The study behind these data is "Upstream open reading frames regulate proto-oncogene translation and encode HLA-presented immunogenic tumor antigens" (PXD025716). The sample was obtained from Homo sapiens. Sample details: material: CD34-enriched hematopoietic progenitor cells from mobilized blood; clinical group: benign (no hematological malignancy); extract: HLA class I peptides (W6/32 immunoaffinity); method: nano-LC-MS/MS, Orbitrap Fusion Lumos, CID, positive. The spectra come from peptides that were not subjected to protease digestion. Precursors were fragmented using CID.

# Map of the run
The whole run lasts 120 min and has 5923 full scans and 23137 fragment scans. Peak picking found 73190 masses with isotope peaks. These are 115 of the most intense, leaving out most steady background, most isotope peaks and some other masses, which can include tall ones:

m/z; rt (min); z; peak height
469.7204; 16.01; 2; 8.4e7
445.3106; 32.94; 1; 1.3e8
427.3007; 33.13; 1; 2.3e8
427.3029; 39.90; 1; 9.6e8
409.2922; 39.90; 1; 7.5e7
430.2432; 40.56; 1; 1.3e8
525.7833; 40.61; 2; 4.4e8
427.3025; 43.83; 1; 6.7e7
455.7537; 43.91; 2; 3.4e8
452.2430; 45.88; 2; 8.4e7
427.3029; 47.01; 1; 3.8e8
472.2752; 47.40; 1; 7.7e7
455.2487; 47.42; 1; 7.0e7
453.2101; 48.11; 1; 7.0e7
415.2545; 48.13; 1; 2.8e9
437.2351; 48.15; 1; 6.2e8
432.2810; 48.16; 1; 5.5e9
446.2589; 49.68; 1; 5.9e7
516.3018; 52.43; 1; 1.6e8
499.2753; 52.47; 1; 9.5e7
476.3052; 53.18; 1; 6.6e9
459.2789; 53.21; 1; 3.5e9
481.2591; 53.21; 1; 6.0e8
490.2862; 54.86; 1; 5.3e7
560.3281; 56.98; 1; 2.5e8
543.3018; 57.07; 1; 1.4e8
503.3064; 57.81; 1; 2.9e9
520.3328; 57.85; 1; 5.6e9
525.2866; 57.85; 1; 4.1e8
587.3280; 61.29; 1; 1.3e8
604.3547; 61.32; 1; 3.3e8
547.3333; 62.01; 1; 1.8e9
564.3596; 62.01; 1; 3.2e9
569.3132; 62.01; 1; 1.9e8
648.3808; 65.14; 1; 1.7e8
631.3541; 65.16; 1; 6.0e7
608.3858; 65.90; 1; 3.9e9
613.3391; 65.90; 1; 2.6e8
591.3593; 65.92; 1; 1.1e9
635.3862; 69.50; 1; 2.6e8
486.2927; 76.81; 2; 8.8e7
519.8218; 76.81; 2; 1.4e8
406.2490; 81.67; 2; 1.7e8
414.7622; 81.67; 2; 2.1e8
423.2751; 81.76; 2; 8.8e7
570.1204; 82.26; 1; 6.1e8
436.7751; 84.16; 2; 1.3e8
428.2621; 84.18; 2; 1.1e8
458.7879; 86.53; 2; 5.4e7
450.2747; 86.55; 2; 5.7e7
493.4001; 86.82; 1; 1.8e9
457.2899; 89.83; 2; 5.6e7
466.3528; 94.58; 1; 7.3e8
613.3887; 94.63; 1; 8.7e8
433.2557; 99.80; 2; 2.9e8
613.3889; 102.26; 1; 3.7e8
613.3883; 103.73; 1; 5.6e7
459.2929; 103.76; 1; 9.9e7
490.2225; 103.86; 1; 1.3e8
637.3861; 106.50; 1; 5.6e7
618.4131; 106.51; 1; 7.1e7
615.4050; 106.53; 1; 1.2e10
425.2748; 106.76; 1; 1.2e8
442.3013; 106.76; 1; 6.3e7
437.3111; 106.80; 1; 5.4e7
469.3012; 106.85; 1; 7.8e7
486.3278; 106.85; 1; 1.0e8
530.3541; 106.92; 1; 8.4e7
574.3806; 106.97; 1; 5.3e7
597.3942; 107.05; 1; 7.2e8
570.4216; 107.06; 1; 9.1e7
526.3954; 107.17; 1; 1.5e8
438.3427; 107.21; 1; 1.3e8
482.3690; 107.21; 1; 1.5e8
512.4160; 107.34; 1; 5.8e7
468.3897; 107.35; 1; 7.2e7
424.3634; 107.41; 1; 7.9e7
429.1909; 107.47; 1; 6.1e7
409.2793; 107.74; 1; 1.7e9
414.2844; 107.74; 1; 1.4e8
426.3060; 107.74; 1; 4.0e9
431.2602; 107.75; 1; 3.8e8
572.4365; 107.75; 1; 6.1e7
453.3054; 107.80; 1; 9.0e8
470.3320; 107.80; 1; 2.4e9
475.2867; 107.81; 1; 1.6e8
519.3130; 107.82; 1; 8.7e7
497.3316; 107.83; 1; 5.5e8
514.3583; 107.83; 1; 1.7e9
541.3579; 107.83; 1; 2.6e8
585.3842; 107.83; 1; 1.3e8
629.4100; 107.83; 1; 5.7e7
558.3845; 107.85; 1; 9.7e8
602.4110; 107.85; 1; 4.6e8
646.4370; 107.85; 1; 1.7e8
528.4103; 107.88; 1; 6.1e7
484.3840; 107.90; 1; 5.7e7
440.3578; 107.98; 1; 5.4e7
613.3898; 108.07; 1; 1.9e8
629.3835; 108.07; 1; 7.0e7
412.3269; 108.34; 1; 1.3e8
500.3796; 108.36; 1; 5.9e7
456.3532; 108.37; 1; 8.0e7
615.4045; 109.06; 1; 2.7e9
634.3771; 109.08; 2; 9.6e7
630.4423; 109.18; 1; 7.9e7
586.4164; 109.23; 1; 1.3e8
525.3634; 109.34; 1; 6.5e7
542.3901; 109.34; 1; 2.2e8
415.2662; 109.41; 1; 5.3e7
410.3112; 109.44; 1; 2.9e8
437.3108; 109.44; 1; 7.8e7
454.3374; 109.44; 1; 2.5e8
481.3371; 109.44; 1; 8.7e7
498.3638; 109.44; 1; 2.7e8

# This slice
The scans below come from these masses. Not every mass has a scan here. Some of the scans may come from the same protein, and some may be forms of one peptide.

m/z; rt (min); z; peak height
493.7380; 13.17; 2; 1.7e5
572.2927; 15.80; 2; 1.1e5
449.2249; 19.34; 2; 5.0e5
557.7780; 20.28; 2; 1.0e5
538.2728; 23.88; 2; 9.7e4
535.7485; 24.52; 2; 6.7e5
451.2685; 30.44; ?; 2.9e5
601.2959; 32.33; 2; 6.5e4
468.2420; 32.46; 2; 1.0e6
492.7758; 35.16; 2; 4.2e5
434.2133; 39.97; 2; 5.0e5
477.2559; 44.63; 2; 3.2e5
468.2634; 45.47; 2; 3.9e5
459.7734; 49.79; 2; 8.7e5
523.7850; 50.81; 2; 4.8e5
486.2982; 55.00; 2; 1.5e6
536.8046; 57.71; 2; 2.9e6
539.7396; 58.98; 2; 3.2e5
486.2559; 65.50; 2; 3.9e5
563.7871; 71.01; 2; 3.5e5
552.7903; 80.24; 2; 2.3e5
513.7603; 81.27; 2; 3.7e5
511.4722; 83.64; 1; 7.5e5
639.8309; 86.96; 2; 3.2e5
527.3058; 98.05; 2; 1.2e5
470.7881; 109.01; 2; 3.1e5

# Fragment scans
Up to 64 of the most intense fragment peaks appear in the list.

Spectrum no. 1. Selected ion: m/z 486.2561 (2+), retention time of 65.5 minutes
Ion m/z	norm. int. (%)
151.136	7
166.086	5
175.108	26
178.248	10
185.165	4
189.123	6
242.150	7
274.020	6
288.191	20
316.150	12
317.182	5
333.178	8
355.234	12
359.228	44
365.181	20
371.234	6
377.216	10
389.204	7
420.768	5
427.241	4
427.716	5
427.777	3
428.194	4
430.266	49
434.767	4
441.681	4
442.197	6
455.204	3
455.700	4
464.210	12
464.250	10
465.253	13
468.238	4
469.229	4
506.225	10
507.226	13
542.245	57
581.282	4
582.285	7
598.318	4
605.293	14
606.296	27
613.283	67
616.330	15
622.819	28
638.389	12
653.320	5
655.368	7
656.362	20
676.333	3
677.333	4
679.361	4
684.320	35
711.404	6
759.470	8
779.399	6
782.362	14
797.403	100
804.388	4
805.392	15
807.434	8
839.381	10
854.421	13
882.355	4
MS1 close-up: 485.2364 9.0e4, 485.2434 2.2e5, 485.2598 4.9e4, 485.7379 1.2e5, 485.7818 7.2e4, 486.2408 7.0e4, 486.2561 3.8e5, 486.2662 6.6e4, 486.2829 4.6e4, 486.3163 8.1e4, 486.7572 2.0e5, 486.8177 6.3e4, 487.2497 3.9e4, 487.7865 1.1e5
Peptide candidates: {"SLDPEAAIGV": "99%"}
Protein: Syntaxin-16 (STX16, O14662)
Ions assigned: y2 at 175.108 | AIG internal at 242.150 | y3 at 288.191 | b3 at 316.150 | y4 at 359.228 | y5 at 430.266 | b5 at 542.245 | b6 at 613.283 | y7 at 656.362 | b7 at 684.320 | b8-H2O at 779.399 | b8 at 797.403 | b9 at 854.421

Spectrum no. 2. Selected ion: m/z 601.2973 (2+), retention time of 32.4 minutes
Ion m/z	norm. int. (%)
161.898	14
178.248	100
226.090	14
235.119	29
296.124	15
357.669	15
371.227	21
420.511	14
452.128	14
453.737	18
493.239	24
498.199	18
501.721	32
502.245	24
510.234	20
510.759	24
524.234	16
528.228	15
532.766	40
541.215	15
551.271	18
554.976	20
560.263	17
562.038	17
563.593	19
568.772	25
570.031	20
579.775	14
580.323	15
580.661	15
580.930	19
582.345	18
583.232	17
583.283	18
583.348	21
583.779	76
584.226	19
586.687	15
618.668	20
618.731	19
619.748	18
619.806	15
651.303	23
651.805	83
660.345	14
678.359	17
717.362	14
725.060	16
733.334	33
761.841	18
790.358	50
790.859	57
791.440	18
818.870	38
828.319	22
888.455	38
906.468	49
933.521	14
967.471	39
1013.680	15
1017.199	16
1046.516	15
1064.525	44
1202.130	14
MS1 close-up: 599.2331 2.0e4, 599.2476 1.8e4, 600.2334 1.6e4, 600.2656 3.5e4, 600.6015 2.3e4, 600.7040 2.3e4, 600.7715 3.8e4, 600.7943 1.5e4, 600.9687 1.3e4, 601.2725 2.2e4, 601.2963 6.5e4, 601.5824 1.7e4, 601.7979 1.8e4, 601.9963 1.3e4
Peptide candidates: {"HPKSIDLDNY": "99%"}
Protein: Endoplasmic reticulum membrane sensor NFE2L1 (NFE2L1, Q14494)
Ions assigned: b2 at 235.119 | y2 at 296.124 | b8^2+ at 453.737 | b9-NH3^2+ at 502.245 | b9^2+ at 510.759 | y4 at 524.234 | y9^2+ at 532.766 | b6-H2O at 660.345 | b6 at 678.359 | b7 at 791.440 | b8-H2O at 888.455 | b8 at 906.468 | y8 at 967.471 | y9-H2O at 1046.516 | y9 at 1064.525

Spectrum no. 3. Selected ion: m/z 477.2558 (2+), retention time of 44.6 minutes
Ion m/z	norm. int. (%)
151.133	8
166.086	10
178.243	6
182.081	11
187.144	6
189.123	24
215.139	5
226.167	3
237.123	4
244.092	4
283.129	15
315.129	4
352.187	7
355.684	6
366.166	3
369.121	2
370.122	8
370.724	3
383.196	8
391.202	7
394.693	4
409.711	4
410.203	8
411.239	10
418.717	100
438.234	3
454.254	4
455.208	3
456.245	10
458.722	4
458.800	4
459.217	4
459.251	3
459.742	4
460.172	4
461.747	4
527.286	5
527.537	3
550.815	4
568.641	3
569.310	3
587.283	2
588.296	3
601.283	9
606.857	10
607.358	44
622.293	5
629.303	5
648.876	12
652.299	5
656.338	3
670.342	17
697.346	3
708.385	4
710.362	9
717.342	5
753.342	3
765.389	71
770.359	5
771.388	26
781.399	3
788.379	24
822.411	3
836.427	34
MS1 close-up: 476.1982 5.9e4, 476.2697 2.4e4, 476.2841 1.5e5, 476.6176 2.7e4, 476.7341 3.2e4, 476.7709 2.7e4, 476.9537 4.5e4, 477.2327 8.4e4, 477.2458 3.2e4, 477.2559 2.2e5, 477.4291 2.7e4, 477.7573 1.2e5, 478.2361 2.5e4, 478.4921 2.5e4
Peptide candidates: none found

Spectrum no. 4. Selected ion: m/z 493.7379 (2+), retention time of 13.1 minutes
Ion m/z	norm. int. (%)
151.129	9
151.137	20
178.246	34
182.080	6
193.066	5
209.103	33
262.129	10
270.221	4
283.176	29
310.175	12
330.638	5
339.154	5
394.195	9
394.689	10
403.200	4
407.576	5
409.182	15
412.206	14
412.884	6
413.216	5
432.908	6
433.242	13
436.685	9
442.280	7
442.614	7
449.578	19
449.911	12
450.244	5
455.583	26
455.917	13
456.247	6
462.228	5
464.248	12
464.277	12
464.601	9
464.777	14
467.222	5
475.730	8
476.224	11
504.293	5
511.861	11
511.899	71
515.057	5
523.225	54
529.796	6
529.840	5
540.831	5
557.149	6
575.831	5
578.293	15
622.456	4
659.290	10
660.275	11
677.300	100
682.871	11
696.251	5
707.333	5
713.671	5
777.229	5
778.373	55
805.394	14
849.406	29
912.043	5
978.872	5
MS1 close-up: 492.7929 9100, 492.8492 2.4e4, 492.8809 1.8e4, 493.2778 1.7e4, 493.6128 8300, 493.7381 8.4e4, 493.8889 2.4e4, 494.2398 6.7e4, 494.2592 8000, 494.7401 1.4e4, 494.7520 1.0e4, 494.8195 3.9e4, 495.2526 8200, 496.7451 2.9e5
Peptide candidates: {"HAAENPGKY": "99%"}
Protein: Heterogeneous nuclear ribonucleoprotein U (HNRNPU, Q00839)
Ions assigned: y1 at 182.080 | b2 at 209.103 | b3-H2O at 262.129 | PGK internal at 283.176 | y2 at 310.175 | b7-NH3^2+ at 330.638 | b7^2+ at 339.154 | b8-H2O^2+ at 394.195 | b8-NH3^2+ at 394.689 | b8^2+ at 403.200 | b4 at 409.182 | y4 at 464.248 | b5 at 523.225 | y5 at 578.293 | b7-H2O at 659.290 | b7-NH3 at 660.275 | b7 at 677.300 | y6 at 707.333 | y7 at 778.373 | b8 at 805.394 | y8 at 849.406

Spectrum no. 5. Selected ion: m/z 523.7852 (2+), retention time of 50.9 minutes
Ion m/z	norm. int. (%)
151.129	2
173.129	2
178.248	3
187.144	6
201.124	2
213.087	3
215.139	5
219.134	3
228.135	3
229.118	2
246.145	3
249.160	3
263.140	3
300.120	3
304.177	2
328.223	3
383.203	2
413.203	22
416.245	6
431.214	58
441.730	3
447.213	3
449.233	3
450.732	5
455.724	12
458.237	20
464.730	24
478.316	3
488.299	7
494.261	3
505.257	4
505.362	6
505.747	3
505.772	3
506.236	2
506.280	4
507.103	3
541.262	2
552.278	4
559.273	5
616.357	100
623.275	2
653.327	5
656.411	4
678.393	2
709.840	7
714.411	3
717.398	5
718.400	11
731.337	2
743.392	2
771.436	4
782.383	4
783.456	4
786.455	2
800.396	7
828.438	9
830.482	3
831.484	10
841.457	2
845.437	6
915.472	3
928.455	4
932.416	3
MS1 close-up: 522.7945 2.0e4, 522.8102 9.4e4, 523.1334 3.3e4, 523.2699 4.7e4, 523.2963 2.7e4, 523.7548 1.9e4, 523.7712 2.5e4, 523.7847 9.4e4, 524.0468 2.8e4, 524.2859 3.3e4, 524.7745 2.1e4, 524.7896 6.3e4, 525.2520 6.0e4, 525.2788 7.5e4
Peptide candidates: {"FRLAQPDSL": "99%"}
Protein: MIF4G domain-containing protein (MIF4GD, A9UHW6)
Ions assigned: y2-H2O at 201.124 | PD internal at 213.087 | y2 at 219.134 | PDS internal at 300.120 | b2 at 304.177 | y4-H2O at 413.203 | y4 at 431.214 | b8-H2O^2+ at 449.233 | b8^2+ at 458.237 | b4 at 488.299 | y5-H2O at 541.262 | y5 at 559.273 | b5 at 616.357 | y7 at 743.392 | b7 at 828.438 | b8 at 915.472

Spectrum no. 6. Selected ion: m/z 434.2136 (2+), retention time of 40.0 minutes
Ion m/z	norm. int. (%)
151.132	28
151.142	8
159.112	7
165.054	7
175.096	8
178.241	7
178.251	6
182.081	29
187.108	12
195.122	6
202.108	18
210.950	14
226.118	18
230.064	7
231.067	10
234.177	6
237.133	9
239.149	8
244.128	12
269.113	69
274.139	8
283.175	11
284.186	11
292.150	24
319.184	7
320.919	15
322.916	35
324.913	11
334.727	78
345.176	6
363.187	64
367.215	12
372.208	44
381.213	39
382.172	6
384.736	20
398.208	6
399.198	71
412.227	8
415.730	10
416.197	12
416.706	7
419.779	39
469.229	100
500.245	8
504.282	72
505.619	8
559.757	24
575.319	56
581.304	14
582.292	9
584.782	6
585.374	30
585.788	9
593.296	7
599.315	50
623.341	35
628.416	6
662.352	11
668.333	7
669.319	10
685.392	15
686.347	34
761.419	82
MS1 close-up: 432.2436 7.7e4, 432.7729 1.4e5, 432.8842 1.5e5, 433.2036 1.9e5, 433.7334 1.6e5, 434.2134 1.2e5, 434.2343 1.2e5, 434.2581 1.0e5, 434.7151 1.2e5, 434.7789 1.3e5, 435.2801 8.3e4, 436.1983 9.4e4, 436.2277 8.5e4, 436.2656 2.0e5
Peptide candidates: {"NAGGVTVSY": "99%"}
Protein: Glutamate dehydrogenase 2, mitochondrial (GLUD2, P49448) (or a close relative)
Ions assigned: y1 at 182.081 | y2 at 269.113 | b5-NH3 at 382.172 | b5 at 399.198 | y4 at 469.229 | b6 at 500.245 | b7-H2O at 581.304 | b7-NH3 at 582.292 | b7 at 599.315 | b8-H2O at 668.333 | b8-NH3 at 669.319 | b8 at 686.347

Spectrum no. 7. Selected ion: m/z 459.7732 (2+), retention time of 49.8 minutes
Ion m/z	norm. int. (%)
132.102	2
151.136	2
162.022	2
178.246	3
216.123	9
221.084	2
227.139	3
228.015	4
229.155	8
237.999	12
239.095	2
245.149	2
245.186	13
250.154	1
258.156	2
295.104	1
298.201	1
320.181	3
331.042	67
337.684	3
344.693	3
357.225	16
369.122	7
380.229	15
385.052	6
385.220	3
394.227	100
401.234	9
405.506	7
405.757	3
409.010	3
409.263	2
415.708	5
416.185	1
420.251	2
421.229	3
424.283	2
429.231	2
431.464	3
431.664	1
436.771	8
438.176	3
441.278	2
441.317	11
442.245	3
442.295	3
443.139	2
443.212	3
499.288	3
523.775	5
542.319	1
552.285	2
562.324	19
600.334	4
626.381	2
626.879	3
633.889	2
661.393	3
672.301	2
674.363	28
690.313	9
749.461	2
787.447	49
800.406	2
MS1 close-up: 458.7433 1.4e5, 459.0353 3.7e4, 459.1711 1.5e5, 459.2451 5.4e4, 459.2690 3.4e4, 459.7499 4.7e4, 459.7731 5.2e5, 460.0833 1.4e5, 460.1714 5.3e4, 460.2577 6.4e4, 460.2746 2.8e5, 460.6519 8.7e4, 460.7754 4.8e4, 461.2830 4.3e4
Peptide candidates: {"TRVPGYLL": "99%"}
Protein: Protein FAM110A (FAM110A, Q9BQ89)
Ions assigned: y1 at 132.102 | y2 at 245.186 | b2 at 258.156 | b6^2+ at 337.684 | b3 at 357.225 | b7-H2O^2+ at 385.220 | b7^2+ at 394.227 | y5 at 562.324 | y6 at 661.393 | b6 at 674.363 | b7 at 787.447

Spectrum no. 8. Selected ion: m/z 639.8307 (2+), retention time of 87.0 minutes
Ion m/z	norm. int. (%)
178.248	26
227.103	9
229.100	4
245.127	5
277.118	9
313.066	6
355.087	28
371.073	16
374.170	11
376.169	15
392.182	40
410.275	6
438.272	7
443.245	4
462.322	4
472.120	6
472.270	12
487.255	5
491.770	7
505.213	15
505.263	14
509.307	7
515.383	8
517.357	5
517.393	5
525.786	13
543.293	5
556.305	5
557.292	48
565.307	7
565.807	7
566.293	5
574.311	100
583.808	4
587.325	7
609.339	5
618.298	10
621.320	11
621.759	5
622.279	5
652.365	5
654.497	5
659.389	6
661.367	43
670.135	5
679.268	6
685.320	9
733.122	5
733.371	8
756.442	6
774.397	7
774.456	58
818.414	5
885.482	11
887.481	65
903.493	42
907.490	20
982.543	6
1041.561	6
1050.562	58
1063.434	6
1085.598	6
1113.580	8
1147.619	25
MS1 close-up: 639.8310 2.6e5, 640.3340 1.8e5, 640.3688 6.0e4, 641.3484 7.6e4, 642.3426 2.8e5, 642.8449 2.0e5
Peptide candidates: {"MPFEIRLPEF": "99%"}
Protein: TATA box-binding protein-like 1 (TBPL1, P62380)
Ions assigned: PE internal at 227.103 | b2 at 229.100 | PF internal at 245.127 | y2-H2O at 277.118 | y3-H2O at 374.170 | b3 at 376.169 | y3 at 392.182 | y7-H2O^2+ at 443.245 | y4-H2O at 487.255 | b4 at 505.213 | y4 at 505.263 | y8^2+ at 525.786 | b9^2+ at 557.292 | y9-H2O^2+ at 565.307 | y9-H2O^2+ iso1 at 565.807 | y9^2+ at 574.311 | b5 at 618.298 | y5 at 661.367 | y6-H2O at 756.442 | b6 at 774.397 | y6 at 774.456 | y7-H2O at 885.482 | b7 at 887.481 | y7 at 903.493 | y8 at 1050.562 | b9 at 1113.580 | y9 at 1147.619

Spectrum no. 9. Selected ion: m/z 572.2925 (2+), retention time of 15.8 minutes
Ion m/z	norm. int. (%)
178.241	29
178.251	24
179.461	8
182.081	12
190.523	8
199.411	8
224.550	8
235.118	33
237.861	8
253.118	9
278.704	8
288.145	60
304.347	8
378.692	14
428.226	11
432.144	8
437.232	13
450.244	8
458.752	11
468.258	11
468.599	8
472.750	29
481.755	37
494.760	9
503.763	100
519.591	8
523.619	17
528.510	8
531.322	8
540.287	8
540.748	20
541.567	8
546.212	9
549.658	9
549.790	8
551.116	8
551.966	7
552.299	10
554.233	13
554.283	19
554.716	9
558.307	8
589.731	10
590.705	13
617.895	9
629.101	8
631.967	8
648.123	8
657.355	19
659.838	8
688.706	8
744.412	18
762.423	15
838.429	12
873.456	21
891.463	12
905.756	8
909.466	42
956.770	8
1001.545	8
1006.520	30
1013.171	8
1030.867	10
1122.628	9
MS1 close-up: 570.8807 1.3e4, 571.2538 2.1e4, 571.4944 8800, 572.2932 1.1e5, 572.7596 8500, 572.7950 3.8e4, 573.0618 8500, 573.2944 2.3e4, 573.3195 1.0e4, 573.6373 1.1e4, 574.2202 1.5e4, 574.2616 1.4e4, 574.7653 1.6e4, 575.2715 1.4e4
Peptide candidates: {"HPAKQTVEAY": "99%"}
Protein: Microtubule-actin cross-linking factor 1, isoforms 1/2/3/4/5 (MACF1, Q9UPN3)
Ions assigned: y1 at 182.081 | b2 at 235.118 | y2 at 253.118 | b3-H2O at 288.145 | b8-H2O^2+ at 437.232 | b9-H2O^2+ at 472.750 | b9^2+ at 481.755 | y9-H2O^2+ at 494.760 | y9^2+ at 503.763 | b7-H2O at 744.412 | b7 at 762.423 | y7 at 838.429 | b8-H2O at 873.456 | b8 at 891.463 | y8 at 909.466 | y9 at 1006.520

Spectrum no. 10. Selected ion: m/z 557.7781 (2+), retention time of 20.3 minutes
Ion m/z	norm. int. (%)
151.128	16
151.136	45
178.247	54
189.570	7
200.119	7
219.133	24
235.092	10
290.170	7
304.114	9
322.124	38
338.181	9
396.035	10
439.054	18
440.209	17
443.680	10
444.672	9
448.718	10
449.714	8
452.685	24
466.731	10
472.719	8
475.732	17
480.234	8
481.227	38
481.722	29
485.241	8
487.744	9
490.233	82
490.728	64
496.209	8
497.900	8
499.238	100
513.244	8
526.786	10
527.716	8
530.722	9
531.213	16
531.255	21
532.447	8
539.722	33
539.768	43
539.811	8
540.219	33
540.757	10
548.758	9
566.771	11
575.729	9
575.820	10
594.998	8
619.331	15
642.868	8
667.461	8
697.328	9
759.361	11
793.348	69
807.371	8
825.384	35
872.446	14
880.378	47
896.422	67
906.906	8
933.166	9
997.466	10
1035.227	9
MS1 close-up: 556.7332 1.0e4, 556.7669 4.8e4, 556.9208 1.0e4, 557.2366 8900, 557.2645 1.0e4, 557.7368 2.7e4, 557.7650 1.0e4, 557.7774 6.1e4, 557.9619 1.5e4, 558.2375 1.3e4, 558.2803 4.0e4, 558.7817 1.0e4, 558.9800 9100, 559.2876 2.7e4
Peptide candidates: {"SHIGNSTQATV": "99%"}
Protein: Atlastin-3 (ATL3, Q6DD88)
Ions assigned: y2 at 219.133 | y3 at 290.170 | b3 at 338.181 | b9^2+ at 448.718 | b10-H2O^2+ at 490.233 | b10-NH3^2+ at 490.728 | b10^2+ at 499.238 | b7 at 697.328 | y8-H2O at 759.361 | b8-H2O at 807.371 | b8 at 825.384 | y9-H2O at 872.446 | b9 at 896.422 | b10 at 997.466

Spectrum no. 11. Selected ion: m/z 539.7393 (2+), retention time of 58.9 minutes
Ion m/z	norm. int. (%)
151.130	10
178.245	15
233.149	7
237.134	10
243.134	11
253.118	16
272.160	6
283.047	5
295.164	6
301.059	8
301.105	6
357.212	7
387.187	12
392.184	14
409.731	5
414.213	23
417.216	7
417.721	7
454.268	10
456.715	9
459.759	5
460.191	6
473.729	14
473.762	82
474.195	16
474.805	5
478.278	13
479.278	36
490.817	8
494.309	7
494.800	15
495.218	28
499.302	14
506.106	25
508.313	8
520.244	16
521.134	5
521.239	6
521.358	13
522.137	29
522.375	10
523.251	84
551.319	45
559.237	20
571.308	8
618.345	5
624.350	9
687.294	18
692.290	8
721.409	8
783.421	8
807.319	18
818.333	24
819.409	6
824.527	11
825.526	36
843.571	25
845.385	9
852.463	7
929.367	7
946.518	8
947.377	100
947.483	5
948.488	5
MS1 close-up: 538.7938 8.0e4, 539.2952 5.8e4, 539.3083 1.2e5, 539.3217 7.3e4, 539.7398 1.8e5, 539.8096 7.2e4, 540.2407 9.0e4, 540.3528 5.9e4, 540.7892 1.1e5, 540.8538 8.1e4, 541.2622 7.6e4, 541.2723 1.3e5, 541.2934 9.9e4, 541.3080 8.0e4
Peptide candidates: {"SALDGDQMEL": "99%"}
Protein: Heterogeneous nuclear ribonucleoprotein U (HNRNPU, Q00839)
Ions assigned: y2-H2O at 243.134 | b3 at 272.160 | b4 at 387.187 | y3 at 392.184 | y4 at 520.244 | b6 at 559.237 | b7 at 687.294 | y6 at 692.290 | y7 at 807.319 | b8 at 818.333 | b9-H2O at 929.367 | b9 at 947.377

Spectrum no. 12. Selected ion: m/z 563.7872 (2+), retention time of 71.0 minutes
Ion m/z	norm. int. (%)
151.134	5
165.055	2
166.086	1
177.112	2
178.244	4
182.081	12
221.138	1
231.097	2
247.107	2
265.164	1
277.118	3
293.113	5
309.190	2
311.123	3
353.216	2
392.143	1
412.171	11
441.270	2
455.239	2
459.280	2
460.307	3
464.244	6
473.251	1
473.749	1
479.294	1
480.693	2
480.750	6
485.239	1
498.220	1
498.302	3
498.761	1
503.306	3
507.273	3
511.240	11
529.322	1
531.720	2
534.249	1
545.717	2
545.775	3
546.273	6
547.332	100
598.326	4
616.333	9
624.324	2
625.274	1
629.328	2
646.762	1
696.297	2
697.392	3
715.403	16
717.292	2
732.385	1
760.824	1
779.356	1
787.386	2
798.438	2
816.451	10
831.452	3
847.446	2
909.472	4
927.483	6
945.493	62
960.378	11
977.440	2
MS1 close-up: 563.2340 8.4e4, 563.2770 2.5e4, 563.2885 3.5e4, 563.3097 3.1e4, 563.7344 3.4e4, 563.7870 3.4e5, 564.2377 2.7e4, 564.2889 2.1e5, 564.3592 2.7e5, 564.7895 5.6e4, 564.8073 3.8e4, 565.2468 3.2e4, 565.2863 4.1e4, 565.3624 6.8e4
Peptide candidates: {"EPIYIVTEY": "99%"}
Protein: Proto-oncogene tyrosine-protein kinase Src (SRC, P12931) (or a close relative)
Ions assigned: y1 at 182.081 | TE internal at 231.097 | y2-H2O at 293.113 | y2 at 311.123 | y3 at 412.171 | b4-H2O at 485.239 | y4 at 511.240 | b5-H2O at 598.326 | b5 at 616.333 | y5 at 624.324 | b6-H2O at 697.392 | b6 at 715.403 | y6 at 787.386 | b7-H2O at 798.438 | b7 at 816.451 | b8-H2O at 927.483 | b8 at 945.493

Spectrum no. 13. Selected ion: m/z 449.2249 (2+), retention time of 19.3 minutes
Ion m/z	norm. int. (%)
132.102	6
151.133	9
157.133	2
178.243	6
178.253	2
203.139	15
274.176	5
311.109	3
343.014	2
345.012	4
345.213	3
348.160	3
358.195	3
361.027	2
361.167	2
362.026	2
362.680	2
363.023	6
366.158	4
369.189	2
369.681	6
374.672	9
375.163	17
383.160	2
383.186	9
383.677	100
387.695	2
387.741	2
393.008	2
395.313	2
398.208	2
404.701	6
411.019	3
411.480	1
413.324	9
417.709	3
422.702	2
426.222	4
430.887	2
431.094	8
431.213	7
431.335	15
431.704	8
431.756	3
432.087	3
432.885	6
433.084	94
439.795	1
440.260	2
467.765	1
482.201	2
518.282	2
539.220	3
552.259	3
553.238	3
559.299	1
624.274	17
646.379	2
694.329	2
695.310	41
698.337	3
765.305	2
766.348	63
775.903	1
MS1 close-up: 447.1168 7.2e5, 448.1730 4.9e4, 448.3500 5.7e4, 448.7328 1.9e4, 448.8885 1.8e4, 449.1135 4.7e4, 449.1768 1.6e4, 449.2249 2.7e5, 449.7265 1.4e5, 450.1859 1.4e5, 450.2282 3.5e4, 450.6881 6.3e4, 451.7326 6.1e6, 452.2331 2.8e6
Peptide candidates: {"SHEQAAAAL": "95%"}
Protein: Disks large homolog 1 (DLG1, Q12959) (or a close relative)
Ions assigned: y1 at 132.102 | y2 at 203.139 | y3 at 274.176 | y4 at 345.213 | b7^2+ at 348.160 | b8-H2O^2+ at 374.672 | b8-NH3^2+ at 375.163 | b8^2+ at 383.677 | b4 at 482.201 | b5 at 553.238 | b6 at 624.274 | b7 at 695.310 | b8 at 766.348

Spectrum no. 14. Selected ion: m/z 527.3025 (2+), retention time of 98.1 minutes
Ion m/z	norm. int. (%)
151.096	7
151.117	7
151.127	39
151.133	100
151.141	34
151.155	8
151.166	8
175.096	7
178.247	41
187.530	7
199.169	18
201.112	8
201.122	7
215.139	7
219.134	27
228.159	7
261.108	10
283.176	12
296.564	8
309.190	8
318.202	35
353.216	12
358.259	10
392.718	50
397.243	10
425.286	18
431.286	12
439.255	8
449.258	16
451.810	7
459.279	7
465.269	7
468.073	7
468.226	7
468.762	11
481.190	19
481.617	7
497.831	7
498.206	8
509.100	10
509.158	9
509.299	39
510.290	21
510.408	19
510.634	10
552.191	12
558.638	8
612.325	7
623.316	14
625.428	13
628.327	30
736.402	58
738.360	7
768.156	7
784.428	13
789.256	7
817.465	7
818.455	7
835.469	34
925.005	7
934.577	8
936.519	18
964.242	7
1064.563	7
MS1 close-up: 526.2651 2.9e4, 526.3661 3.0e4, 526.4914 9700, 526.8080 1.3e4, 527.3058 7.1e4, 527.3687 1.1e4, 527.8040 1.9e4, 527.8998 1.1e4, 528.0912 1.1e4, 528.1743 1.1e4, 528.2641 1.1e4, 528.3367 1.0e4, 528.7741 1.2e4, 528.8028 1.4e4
Peptide candidates: {"TIFNFIVTV": "99%"}
Protein: Vacuolar ATPase assembly protein VMA12 (VMA12, Q8N511)
Ions assigned: y2-H2O at 201.122 | b2 at 215.139 | y2 at 219.134 | y3 at 318.202 | y4 at 431.286 | b5 at 623.316 | b6 at 736.402 | b7-H2O at 817.465 | b7 at 835.469 | b8 at 936.519

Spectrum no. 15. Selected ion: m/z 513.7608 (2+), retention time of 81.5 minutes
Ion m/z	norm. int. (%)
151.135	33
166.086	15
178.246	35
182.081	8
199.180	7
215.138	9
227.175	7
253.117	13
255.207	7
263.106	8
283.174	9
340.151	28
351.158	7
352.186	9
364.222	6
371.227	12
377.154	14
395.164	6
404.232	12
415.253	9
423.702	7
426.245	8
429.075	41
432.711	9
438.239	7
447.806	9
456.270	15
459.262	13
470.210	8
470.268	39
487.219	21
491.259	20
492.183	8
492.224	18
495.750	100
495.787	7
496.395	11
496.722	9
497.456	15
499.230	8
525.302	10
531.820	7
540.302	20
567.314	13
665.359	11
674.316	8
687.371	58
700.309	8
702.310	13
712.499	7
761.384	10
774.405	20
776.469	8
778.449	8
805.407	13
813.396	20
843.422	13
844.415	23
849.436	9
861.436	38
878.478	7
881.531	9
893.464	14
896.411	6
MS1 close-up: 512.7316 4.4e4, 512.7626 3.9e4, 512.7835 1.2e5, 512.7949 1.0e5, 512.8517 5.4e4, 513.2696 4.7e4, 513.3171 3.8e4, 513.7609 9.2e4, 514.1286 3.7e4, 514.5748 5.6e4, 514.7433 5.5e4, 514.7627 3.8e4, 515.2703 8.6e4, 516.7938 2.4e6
Peptide candidates: {"IPSELFSSF": "98%"}
Protein: Exportin-4 (XPO4, Q9C0E2)
Ions assigned: y1 at 166.086 | y2 at 253.117 | y3 at 340.151 | y4 at 487.219 | b5 at 540.302 | b6 at 687.371 | b7 at 774.405 | b8-H2O at 843.422 | b8 at 861.436

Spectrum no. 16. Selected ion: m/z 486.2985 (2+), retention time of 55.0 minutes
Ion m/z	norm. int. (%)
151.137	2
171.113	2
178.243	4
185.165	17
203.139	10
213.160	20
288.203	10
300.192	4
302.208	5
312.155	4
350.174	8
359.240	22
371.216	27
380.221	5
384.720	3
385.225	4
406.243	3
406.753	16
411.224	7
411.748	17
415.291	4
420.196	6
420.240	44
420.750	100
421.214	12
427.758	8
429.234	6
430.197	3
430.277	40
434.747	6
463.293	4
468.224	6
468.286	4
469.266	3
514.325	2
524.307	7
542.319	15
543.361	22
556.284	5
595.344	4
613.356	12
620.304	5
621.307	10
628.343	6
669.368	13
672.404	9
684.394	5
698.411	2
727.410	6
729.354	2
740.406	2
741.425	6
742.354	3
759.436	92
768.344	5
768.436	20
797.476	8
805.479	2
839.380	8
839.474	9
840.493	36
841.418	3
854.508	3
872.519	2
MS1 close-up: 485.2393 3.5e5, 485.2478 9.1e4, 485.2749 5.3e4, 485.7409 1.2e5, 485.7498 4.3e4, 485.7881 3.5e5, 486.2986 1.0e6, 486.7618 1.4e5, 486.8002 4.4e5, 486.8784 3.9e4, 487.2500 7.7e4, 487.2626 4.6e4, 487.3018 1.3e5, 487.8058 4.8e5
Peptide candidates: {"VLSELAARL": "99%"}
Protein: Uncharacterized protein CXorf38 (CXorf38, Q8TB03)
Ions assigned: a2 at 185.165 | b2 at 213.160 | y2 at 288.203 | b3 at 300.192 | y3 at 359.240 | y7-H2O^2+ at 371.216 | y7^2+ at 380.221 | b4-H2O at 411.224 | b8-H2O^2+ at 411.748 | b8^2+ at 420.750 | y8-H2O^2+ at 427.758 | b4 at 429.234 | y4 at 430.277 | a5 at 514.325 | b5-H2O at 524.307 | b5 at 542.319 | y5 at 543.361 | b6-H2O at 595.344 | b6 at 613.356 | y6 at 672.404 | b7 at 684.394 | y7-H2O at 741.425 | y7 at 759.436 | b8 at 840.493 | y8-H2O at 854.508 | y8 at 872.519
Apparently also in the isolation window: DRNAVIVAL (2+, m/z 485.79): y2 at 203.139 | y3 at 302.208 | y4 at 415.291 | b5 at 556.284 | b6 at 669.368 | b7 at 768.436 | b8 at 839.474

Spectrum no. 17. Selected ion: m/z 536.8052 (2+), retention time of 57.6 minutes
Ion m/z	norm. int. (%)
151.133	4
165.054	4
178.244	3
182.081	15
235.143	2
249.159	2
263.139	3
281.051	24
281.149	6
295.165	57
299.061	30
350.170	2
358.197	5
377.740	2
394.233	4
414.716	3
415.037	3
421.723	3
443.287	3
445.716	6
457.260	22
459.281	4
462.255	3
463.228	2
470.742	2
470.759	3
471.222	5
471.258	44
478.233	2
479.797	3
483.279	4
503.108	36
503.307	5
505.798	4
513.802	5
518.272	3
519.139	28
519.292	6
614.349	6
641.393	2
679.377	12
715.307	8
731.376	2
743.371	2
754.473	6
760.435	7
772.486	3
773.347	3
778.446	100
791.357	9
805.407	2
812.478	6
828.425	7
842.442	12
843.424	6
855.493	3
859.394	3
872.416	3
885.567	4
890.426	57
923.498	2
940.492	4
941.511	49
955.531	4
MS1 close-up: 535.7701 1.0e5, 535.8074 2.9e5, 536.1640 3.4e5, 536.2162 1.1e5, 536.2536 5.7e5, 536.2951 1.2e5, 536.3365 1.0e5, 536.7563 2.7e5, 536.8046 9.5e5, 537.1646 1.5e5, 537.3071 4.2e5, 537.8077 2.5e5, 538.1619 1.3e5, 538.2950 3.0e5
Peptide candidates: {"ILHTDVVYL": "90%"}
Protein: S1 RNA-binding domain-containing protein 1 (SRBD1, Q8N5C6)
Ions assigned: VY-CO internal at 235.143 | VY internal at 263.139 | y2 at 295.165 | y3 at 394.233 | y7-H2O^2+ at 414.716 | b8-H2O^2+ at 462.255 | b8^2+ at 471.258 | b6 at 679.377 | b7-H2O at 760.435 | b7 at 778.446 | y7-H2O at 828.425 | b8-H2O at 923.498 | b8 at 941.511

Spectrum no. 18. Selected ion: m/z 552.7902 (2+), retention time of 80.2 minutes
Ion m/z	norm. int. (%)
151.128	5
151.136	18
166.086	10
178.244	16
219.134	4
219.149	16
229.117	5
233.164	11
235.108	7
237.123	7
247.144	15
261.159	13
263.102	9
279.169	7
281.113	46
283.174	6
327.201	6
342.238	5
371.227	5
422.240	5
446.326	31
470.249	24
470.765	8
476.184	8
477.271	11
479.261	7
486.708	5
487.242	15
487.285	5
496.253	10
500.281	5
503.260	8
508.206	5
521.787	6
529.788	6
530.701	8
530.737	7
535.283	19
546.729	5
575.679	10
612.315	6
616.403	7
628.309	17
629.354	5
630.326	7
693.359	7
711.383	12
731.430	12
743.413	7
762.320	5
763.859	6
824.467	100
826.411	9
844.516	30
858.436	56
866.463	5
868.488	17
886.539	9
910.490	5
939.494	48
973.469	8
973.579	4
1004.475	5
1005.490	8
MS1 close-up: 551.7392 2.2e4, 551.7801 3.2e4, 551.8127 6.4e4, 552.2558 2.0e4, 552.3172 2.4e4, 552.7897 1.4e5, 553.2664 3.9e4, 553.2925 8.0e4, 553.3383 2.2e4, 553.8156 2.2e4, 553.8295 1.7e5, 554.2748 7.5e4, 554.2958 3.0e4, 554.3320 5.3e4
Peptide candidates: {"VFDIHVIDF": "99%"}
Protein: Peptidyl-prolyl cis-trans isomerase FKBP9 (FKBP9, O95302)
Ions assigned: y1 at 166.086 | a2 at 219.149 | DI internal at 229.117 | b2 at 247.144 | y2-H2O at 263.102 | y2 at 281.113 | b8^2+ at 470.249 | y8^2+ at 503.260 | b5 at 612.315 | y5 at 630.326 | b6 at 711.383 | y6 at 743.413 | b7 at 824.467 | y7 at 858.436 | b8 at 939.494
Apparently also in the isolation window: FLLDGKVLSL (2+, m/z 552.84): y2 at 219.134 | b2 at 261.159 | y6 at 616.403 | y7 at 731.430 | y8 at 844.516 | b8 at 886.539

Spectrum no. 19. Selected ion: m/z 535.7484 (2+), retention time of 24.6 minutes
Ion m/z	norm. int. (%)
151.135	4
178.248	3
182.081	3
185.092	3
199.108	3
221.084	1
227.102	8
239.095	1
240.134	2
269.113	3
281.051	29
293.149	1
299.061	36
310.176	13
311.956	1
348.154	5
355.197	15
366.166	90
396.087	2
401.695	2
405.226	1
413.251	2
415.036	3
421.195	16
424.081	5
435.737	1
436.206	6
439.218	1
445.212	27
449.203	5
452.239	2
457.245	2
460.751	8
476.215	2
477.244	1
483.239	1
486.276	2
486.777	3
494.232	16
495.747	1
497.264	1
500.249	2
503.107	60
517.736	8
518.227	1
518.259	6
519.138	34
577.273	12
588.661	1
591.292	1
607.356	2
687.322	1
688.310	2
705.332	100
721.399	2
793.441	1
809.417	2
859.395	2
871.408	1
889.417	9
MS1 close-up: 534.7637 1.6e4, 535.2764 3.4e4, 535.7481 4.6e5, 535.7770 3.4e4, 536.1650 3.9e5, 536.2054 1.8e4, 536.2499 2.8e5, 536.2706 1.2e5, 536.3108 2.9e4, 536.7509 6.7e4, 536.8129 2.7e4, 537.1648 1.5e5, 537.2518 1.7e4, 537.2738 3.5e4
Peptide candidates: {"NPHEVQPSY": "99%"}
Protein: Prolyl hydroxylase EGLN3 (EGLN3, Q9H6Z9)
Ions assigned: y1 at 182.081 | PS internal at 185.092 | y2 at 269.113 | y3-H2O at 348.154 | y3 at 366.166 | b7^2+ at 401.695 | y7-H2O^2+ at 421.195 | b8-H2O^2+ at 436.206 | b8^2+ at 445.212 | y4-H2O at 476.215 | HEVQ internal at 494.232 | b5 at 577.273 | PHEVQ internal at 591.292 | b6-H2O at 687.322 | b6-NH3 at 688.310 | b6 at 705.332 | y7 at 859.395 | b8-H2O at 871.408 | b8 at 889.417

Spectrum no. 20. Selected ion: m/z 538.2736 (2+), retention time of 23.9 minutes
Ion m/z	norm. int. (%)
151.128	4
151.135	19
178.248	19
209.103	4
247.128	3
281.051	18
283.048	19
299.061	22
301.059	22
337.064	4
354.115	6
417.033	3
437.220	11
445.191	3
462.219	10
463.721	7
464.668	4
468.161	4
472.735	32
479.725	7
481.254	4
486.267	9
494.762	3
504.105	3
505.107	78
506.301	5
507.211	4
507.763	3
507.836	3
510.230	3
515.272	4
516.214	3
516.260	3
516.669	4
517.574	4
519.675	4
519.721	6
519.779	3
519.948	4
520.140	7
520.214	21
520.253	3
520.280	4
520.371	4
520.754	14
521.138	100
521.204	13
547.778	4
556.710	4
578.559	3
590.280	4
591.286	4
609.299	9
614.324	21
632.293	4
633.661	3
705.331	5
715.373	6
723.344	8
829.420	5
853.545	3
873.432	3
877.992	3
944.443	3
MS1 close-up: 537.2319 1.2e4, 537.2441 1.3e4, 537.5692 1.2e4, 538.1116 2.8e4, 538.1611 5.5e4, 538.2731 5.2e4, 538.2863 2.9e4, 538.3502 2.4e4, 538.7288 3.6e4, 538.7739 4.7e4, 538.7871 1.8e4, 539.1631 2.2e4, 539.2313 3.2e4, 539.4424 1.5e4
Peptide candidates: {"TREVQTNDL": "90%"}
Protein: Small ribosomal subunit protein eS1 (RPS3A, P61247)
Ions assigned: y2 at 247.128 | y4-NH3 at 445.191 | y4 at 462.219 | b8-H2O^2+ at 463.721 | b4 at 486.267 | y5 at 590.280 | b5 at 614.324 | b6 at 715.373 | b7 at 829.420 | b8 at 944.443

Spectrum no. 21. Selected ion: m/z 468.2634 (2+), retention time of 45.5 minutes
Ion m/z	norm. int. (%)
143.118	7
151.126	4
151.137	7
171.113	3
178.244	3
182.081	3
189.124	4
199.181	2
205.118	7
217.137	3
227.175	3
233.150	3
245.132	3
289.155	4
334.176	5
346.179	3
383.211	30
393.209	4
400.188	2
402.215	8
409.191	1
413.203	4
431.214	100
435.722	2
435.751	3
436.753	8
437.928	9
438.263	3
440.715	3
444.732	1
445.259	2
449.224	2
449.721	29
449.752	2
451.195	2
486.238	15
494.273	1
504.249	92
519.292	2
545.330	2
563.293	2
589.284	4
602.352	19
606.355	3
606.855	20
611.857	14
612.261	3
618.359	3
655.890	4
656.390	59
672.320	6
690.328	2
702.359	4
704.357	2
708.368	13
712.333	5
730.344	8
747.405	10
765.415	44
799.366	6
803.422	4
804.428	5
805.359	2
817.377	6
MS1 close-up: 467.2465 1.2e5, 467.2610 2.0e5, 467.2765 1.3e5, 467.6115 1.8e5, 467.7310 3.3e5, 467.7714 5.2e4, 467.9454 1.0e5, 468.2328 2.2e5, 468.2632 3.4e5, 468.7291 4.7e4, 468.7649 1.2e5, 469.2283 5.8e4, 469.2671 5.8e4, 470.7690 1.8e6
Peptide candidates: {"GLYGKVEGL": "99%"}
Protein: G-patch domain and KOW motifs-containing protein (GPKOW, Q92917)
Ions assigned: a2 at 143.118 | b2 at 171.113 | y2 at 189.124 | b3 at 334.176 | y7^2+ at 383.211 | b5 at 519.292 | y5 at 545.330 | y6 at 602.352 | b6 at 618.359 | b7 at 747.405 | y7 at 765.415 | b8 at 804.428
Apparently also in the isolation window: MLTGTPESV (2+, m/z 467.73): y2 at 205.118 | b2 at 245.132 | b3 at 346.179 | y4 at 431.214 | b5 at 504.249 | y6 at 589.284 | y7 at 690.328 | b7 at 730.344 | b8 at 817.377

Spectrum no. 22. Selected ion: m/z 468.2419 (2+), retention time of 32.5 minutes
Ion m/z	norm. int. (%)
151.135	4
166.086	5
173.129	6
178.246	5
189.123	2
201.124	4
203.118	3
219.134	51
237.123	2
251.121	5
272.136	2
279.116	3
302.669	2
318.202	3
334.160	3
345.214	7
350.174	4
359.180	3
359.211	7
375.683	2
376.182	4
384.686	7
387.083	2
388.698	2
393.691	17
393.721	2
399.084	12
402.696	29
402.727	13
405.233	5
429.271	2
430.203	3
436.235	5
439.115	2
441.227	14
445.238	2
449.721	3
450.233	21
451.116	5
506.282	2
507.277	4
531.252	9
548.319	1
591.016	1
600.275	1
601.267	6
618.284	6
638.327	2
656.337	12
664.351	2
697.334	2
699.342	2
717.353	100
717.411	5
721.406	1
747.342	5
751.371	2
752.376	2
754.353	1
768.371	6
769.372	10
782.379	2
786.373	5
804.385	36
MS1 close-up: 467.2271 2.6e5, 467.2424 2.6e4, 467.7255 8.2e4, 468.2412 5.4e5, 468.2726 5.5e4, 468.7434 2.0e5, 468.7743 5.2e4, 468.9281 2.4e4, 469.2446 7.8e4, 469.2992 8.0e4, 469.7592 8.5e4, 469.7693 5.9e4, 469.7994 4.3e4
Peptide candidates: {"DRSATSVSL": "99%"}
Protein: Intermembrane lipid transfer protein VPS13D (VPS13D, Q5THJ4)
Ions assigned: y2-H2O at 201.124 | y2 at 219.134 | b2 at 272.136 | y3 at 318.202 | b7-H2O^2+ at 350.174 | b7^2+ at 359.180 | b8-H2O^2+ at 393.691 | b8^2+ at 402.696 | y4 at 405.233 | b4 at 430.203 | y5 at 506.282 | b5 at 531.252 | b6-H2O at 600.275 | b6 at 618.284 | y7 at 664.351 | b7-H2O at 699.342 | b7 at 717.353 | b8-H2O at 786.373 | b8 at 804.385

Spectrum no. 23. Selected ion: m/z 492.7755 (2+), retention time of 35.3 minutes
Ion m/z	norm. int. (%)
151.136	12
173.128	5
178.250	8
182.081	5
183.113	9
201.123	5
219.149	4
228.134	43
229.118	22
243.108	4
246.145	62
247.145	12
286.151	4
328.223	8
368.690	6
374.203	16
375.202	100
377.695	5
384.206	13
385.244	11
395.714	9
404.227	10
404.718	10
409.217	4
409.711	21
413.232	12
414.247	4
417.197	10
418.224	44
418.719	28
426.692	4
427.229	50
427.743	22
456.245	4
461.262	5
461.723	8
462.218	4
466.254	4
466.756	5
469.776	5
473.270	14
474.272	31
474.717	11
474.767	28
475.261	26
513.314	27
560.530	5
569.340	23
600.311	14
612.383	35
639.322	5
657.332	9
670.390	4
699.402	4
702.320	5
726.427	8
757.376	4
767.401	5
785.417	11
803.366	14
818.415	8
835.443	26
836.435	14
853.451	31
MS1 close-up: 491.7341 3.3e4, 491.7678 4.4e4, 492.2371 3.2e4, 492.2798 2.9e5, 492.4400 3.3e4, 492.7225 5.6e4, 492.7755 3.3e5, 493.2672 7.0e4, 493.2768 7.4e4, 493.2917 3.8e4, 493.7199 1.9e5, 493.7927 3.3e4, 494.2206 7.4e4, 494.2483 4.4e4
Peptide candidates: {"ERISNGPVL": "99%"}
Protein: AT-rich interactive domain-containing protein 2 (ARID2, Q68CP9)
Ions assigned: b2 at 286.151 | y3 at 328.223 | b7-H2O^2+ at 368.690 | b7^2+ at 377.695 | y4 at 385.244 | b8-H2O^2+ at 418.224 | b8-NH3^2+ at 418.719 | b8^2+ at 427.229 | b5 at 600.311 | b6-H2O at 639.322 | b6 at 657.332 | y7 at 699.402 | b8-H2O at 835.443 | b8 at 853.451

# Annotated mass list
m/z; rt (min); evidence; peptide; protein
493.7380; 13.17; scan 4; HAAENPGKY; HNRNPU
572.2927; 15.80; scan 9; HPAKQTVEAY; MACF1
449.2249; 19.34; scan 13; SHEQAAAAL; DLG1 (or a close relative)
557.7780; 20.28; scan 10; SHIGNSTQATV; ATL3
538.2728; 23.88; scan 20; TREVQTNDL; RPS3A
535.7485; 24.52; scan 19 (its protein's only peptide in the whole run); NPHEVQPSY; EGLN3 (rests on one peptide)
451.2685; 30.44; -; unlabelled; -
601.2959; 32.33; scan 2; HPKSIDLDNY; NFE2L1
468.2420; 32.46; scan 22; DRSATSVSL; VPS13D
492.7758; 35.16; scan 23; ERISNGPVL; ARID2
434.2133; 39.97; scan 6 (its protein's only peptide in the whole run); NAGGVTVSY; GLUD2 (or a close relative) (rests on one peptide)
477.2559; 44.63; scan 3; unlabelled; -
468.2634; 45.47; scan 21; GLYGKVEGL; GPKOW
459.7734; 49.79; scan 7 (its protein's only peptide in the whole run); TRVPGYLL; FAM110A (rests on one peptide)
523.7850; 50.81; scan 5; FRLAQPDSL; MIF4GD
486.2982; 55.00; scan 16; VLSELAARL; CXorf38
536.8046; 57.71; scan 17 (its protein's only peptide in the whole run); ILHTDVVYL; SRBD1 (rests on one peptide)
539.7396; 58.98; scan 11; SALDGDQMEL; HNRNPU
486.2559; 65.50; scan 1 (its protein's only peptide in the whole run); SLDPEAAIGV; STX16 (rests on one peptide)
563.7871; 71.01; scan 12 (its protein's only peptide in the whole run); EPIYIVTEY; SRC (or a close relative) (rests on one peptide)
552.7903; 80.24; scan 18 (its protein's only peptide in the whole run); VFDIHVIDF; FKBP9 (rests on one peptide)
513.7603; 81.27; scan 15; IPSELFSSF; XPO4
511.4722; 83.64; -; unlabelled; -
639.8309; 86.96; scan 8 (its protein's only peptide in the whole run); MPFEIRLPEF; TBPL1 (rests on one peptide)
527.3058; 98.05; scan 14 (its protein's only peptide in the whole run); TIFNFIVTV; VMA12 (rests on one peptide)
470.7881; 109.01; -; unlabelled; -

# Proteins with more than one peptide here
- Scans 4 and 11: 2 peptides of Heterogeneous nuclear ribonucleoprotein U (HNRNPU, Q00839). These scans cover residues 97-106 and 517-525 of its 825 residues.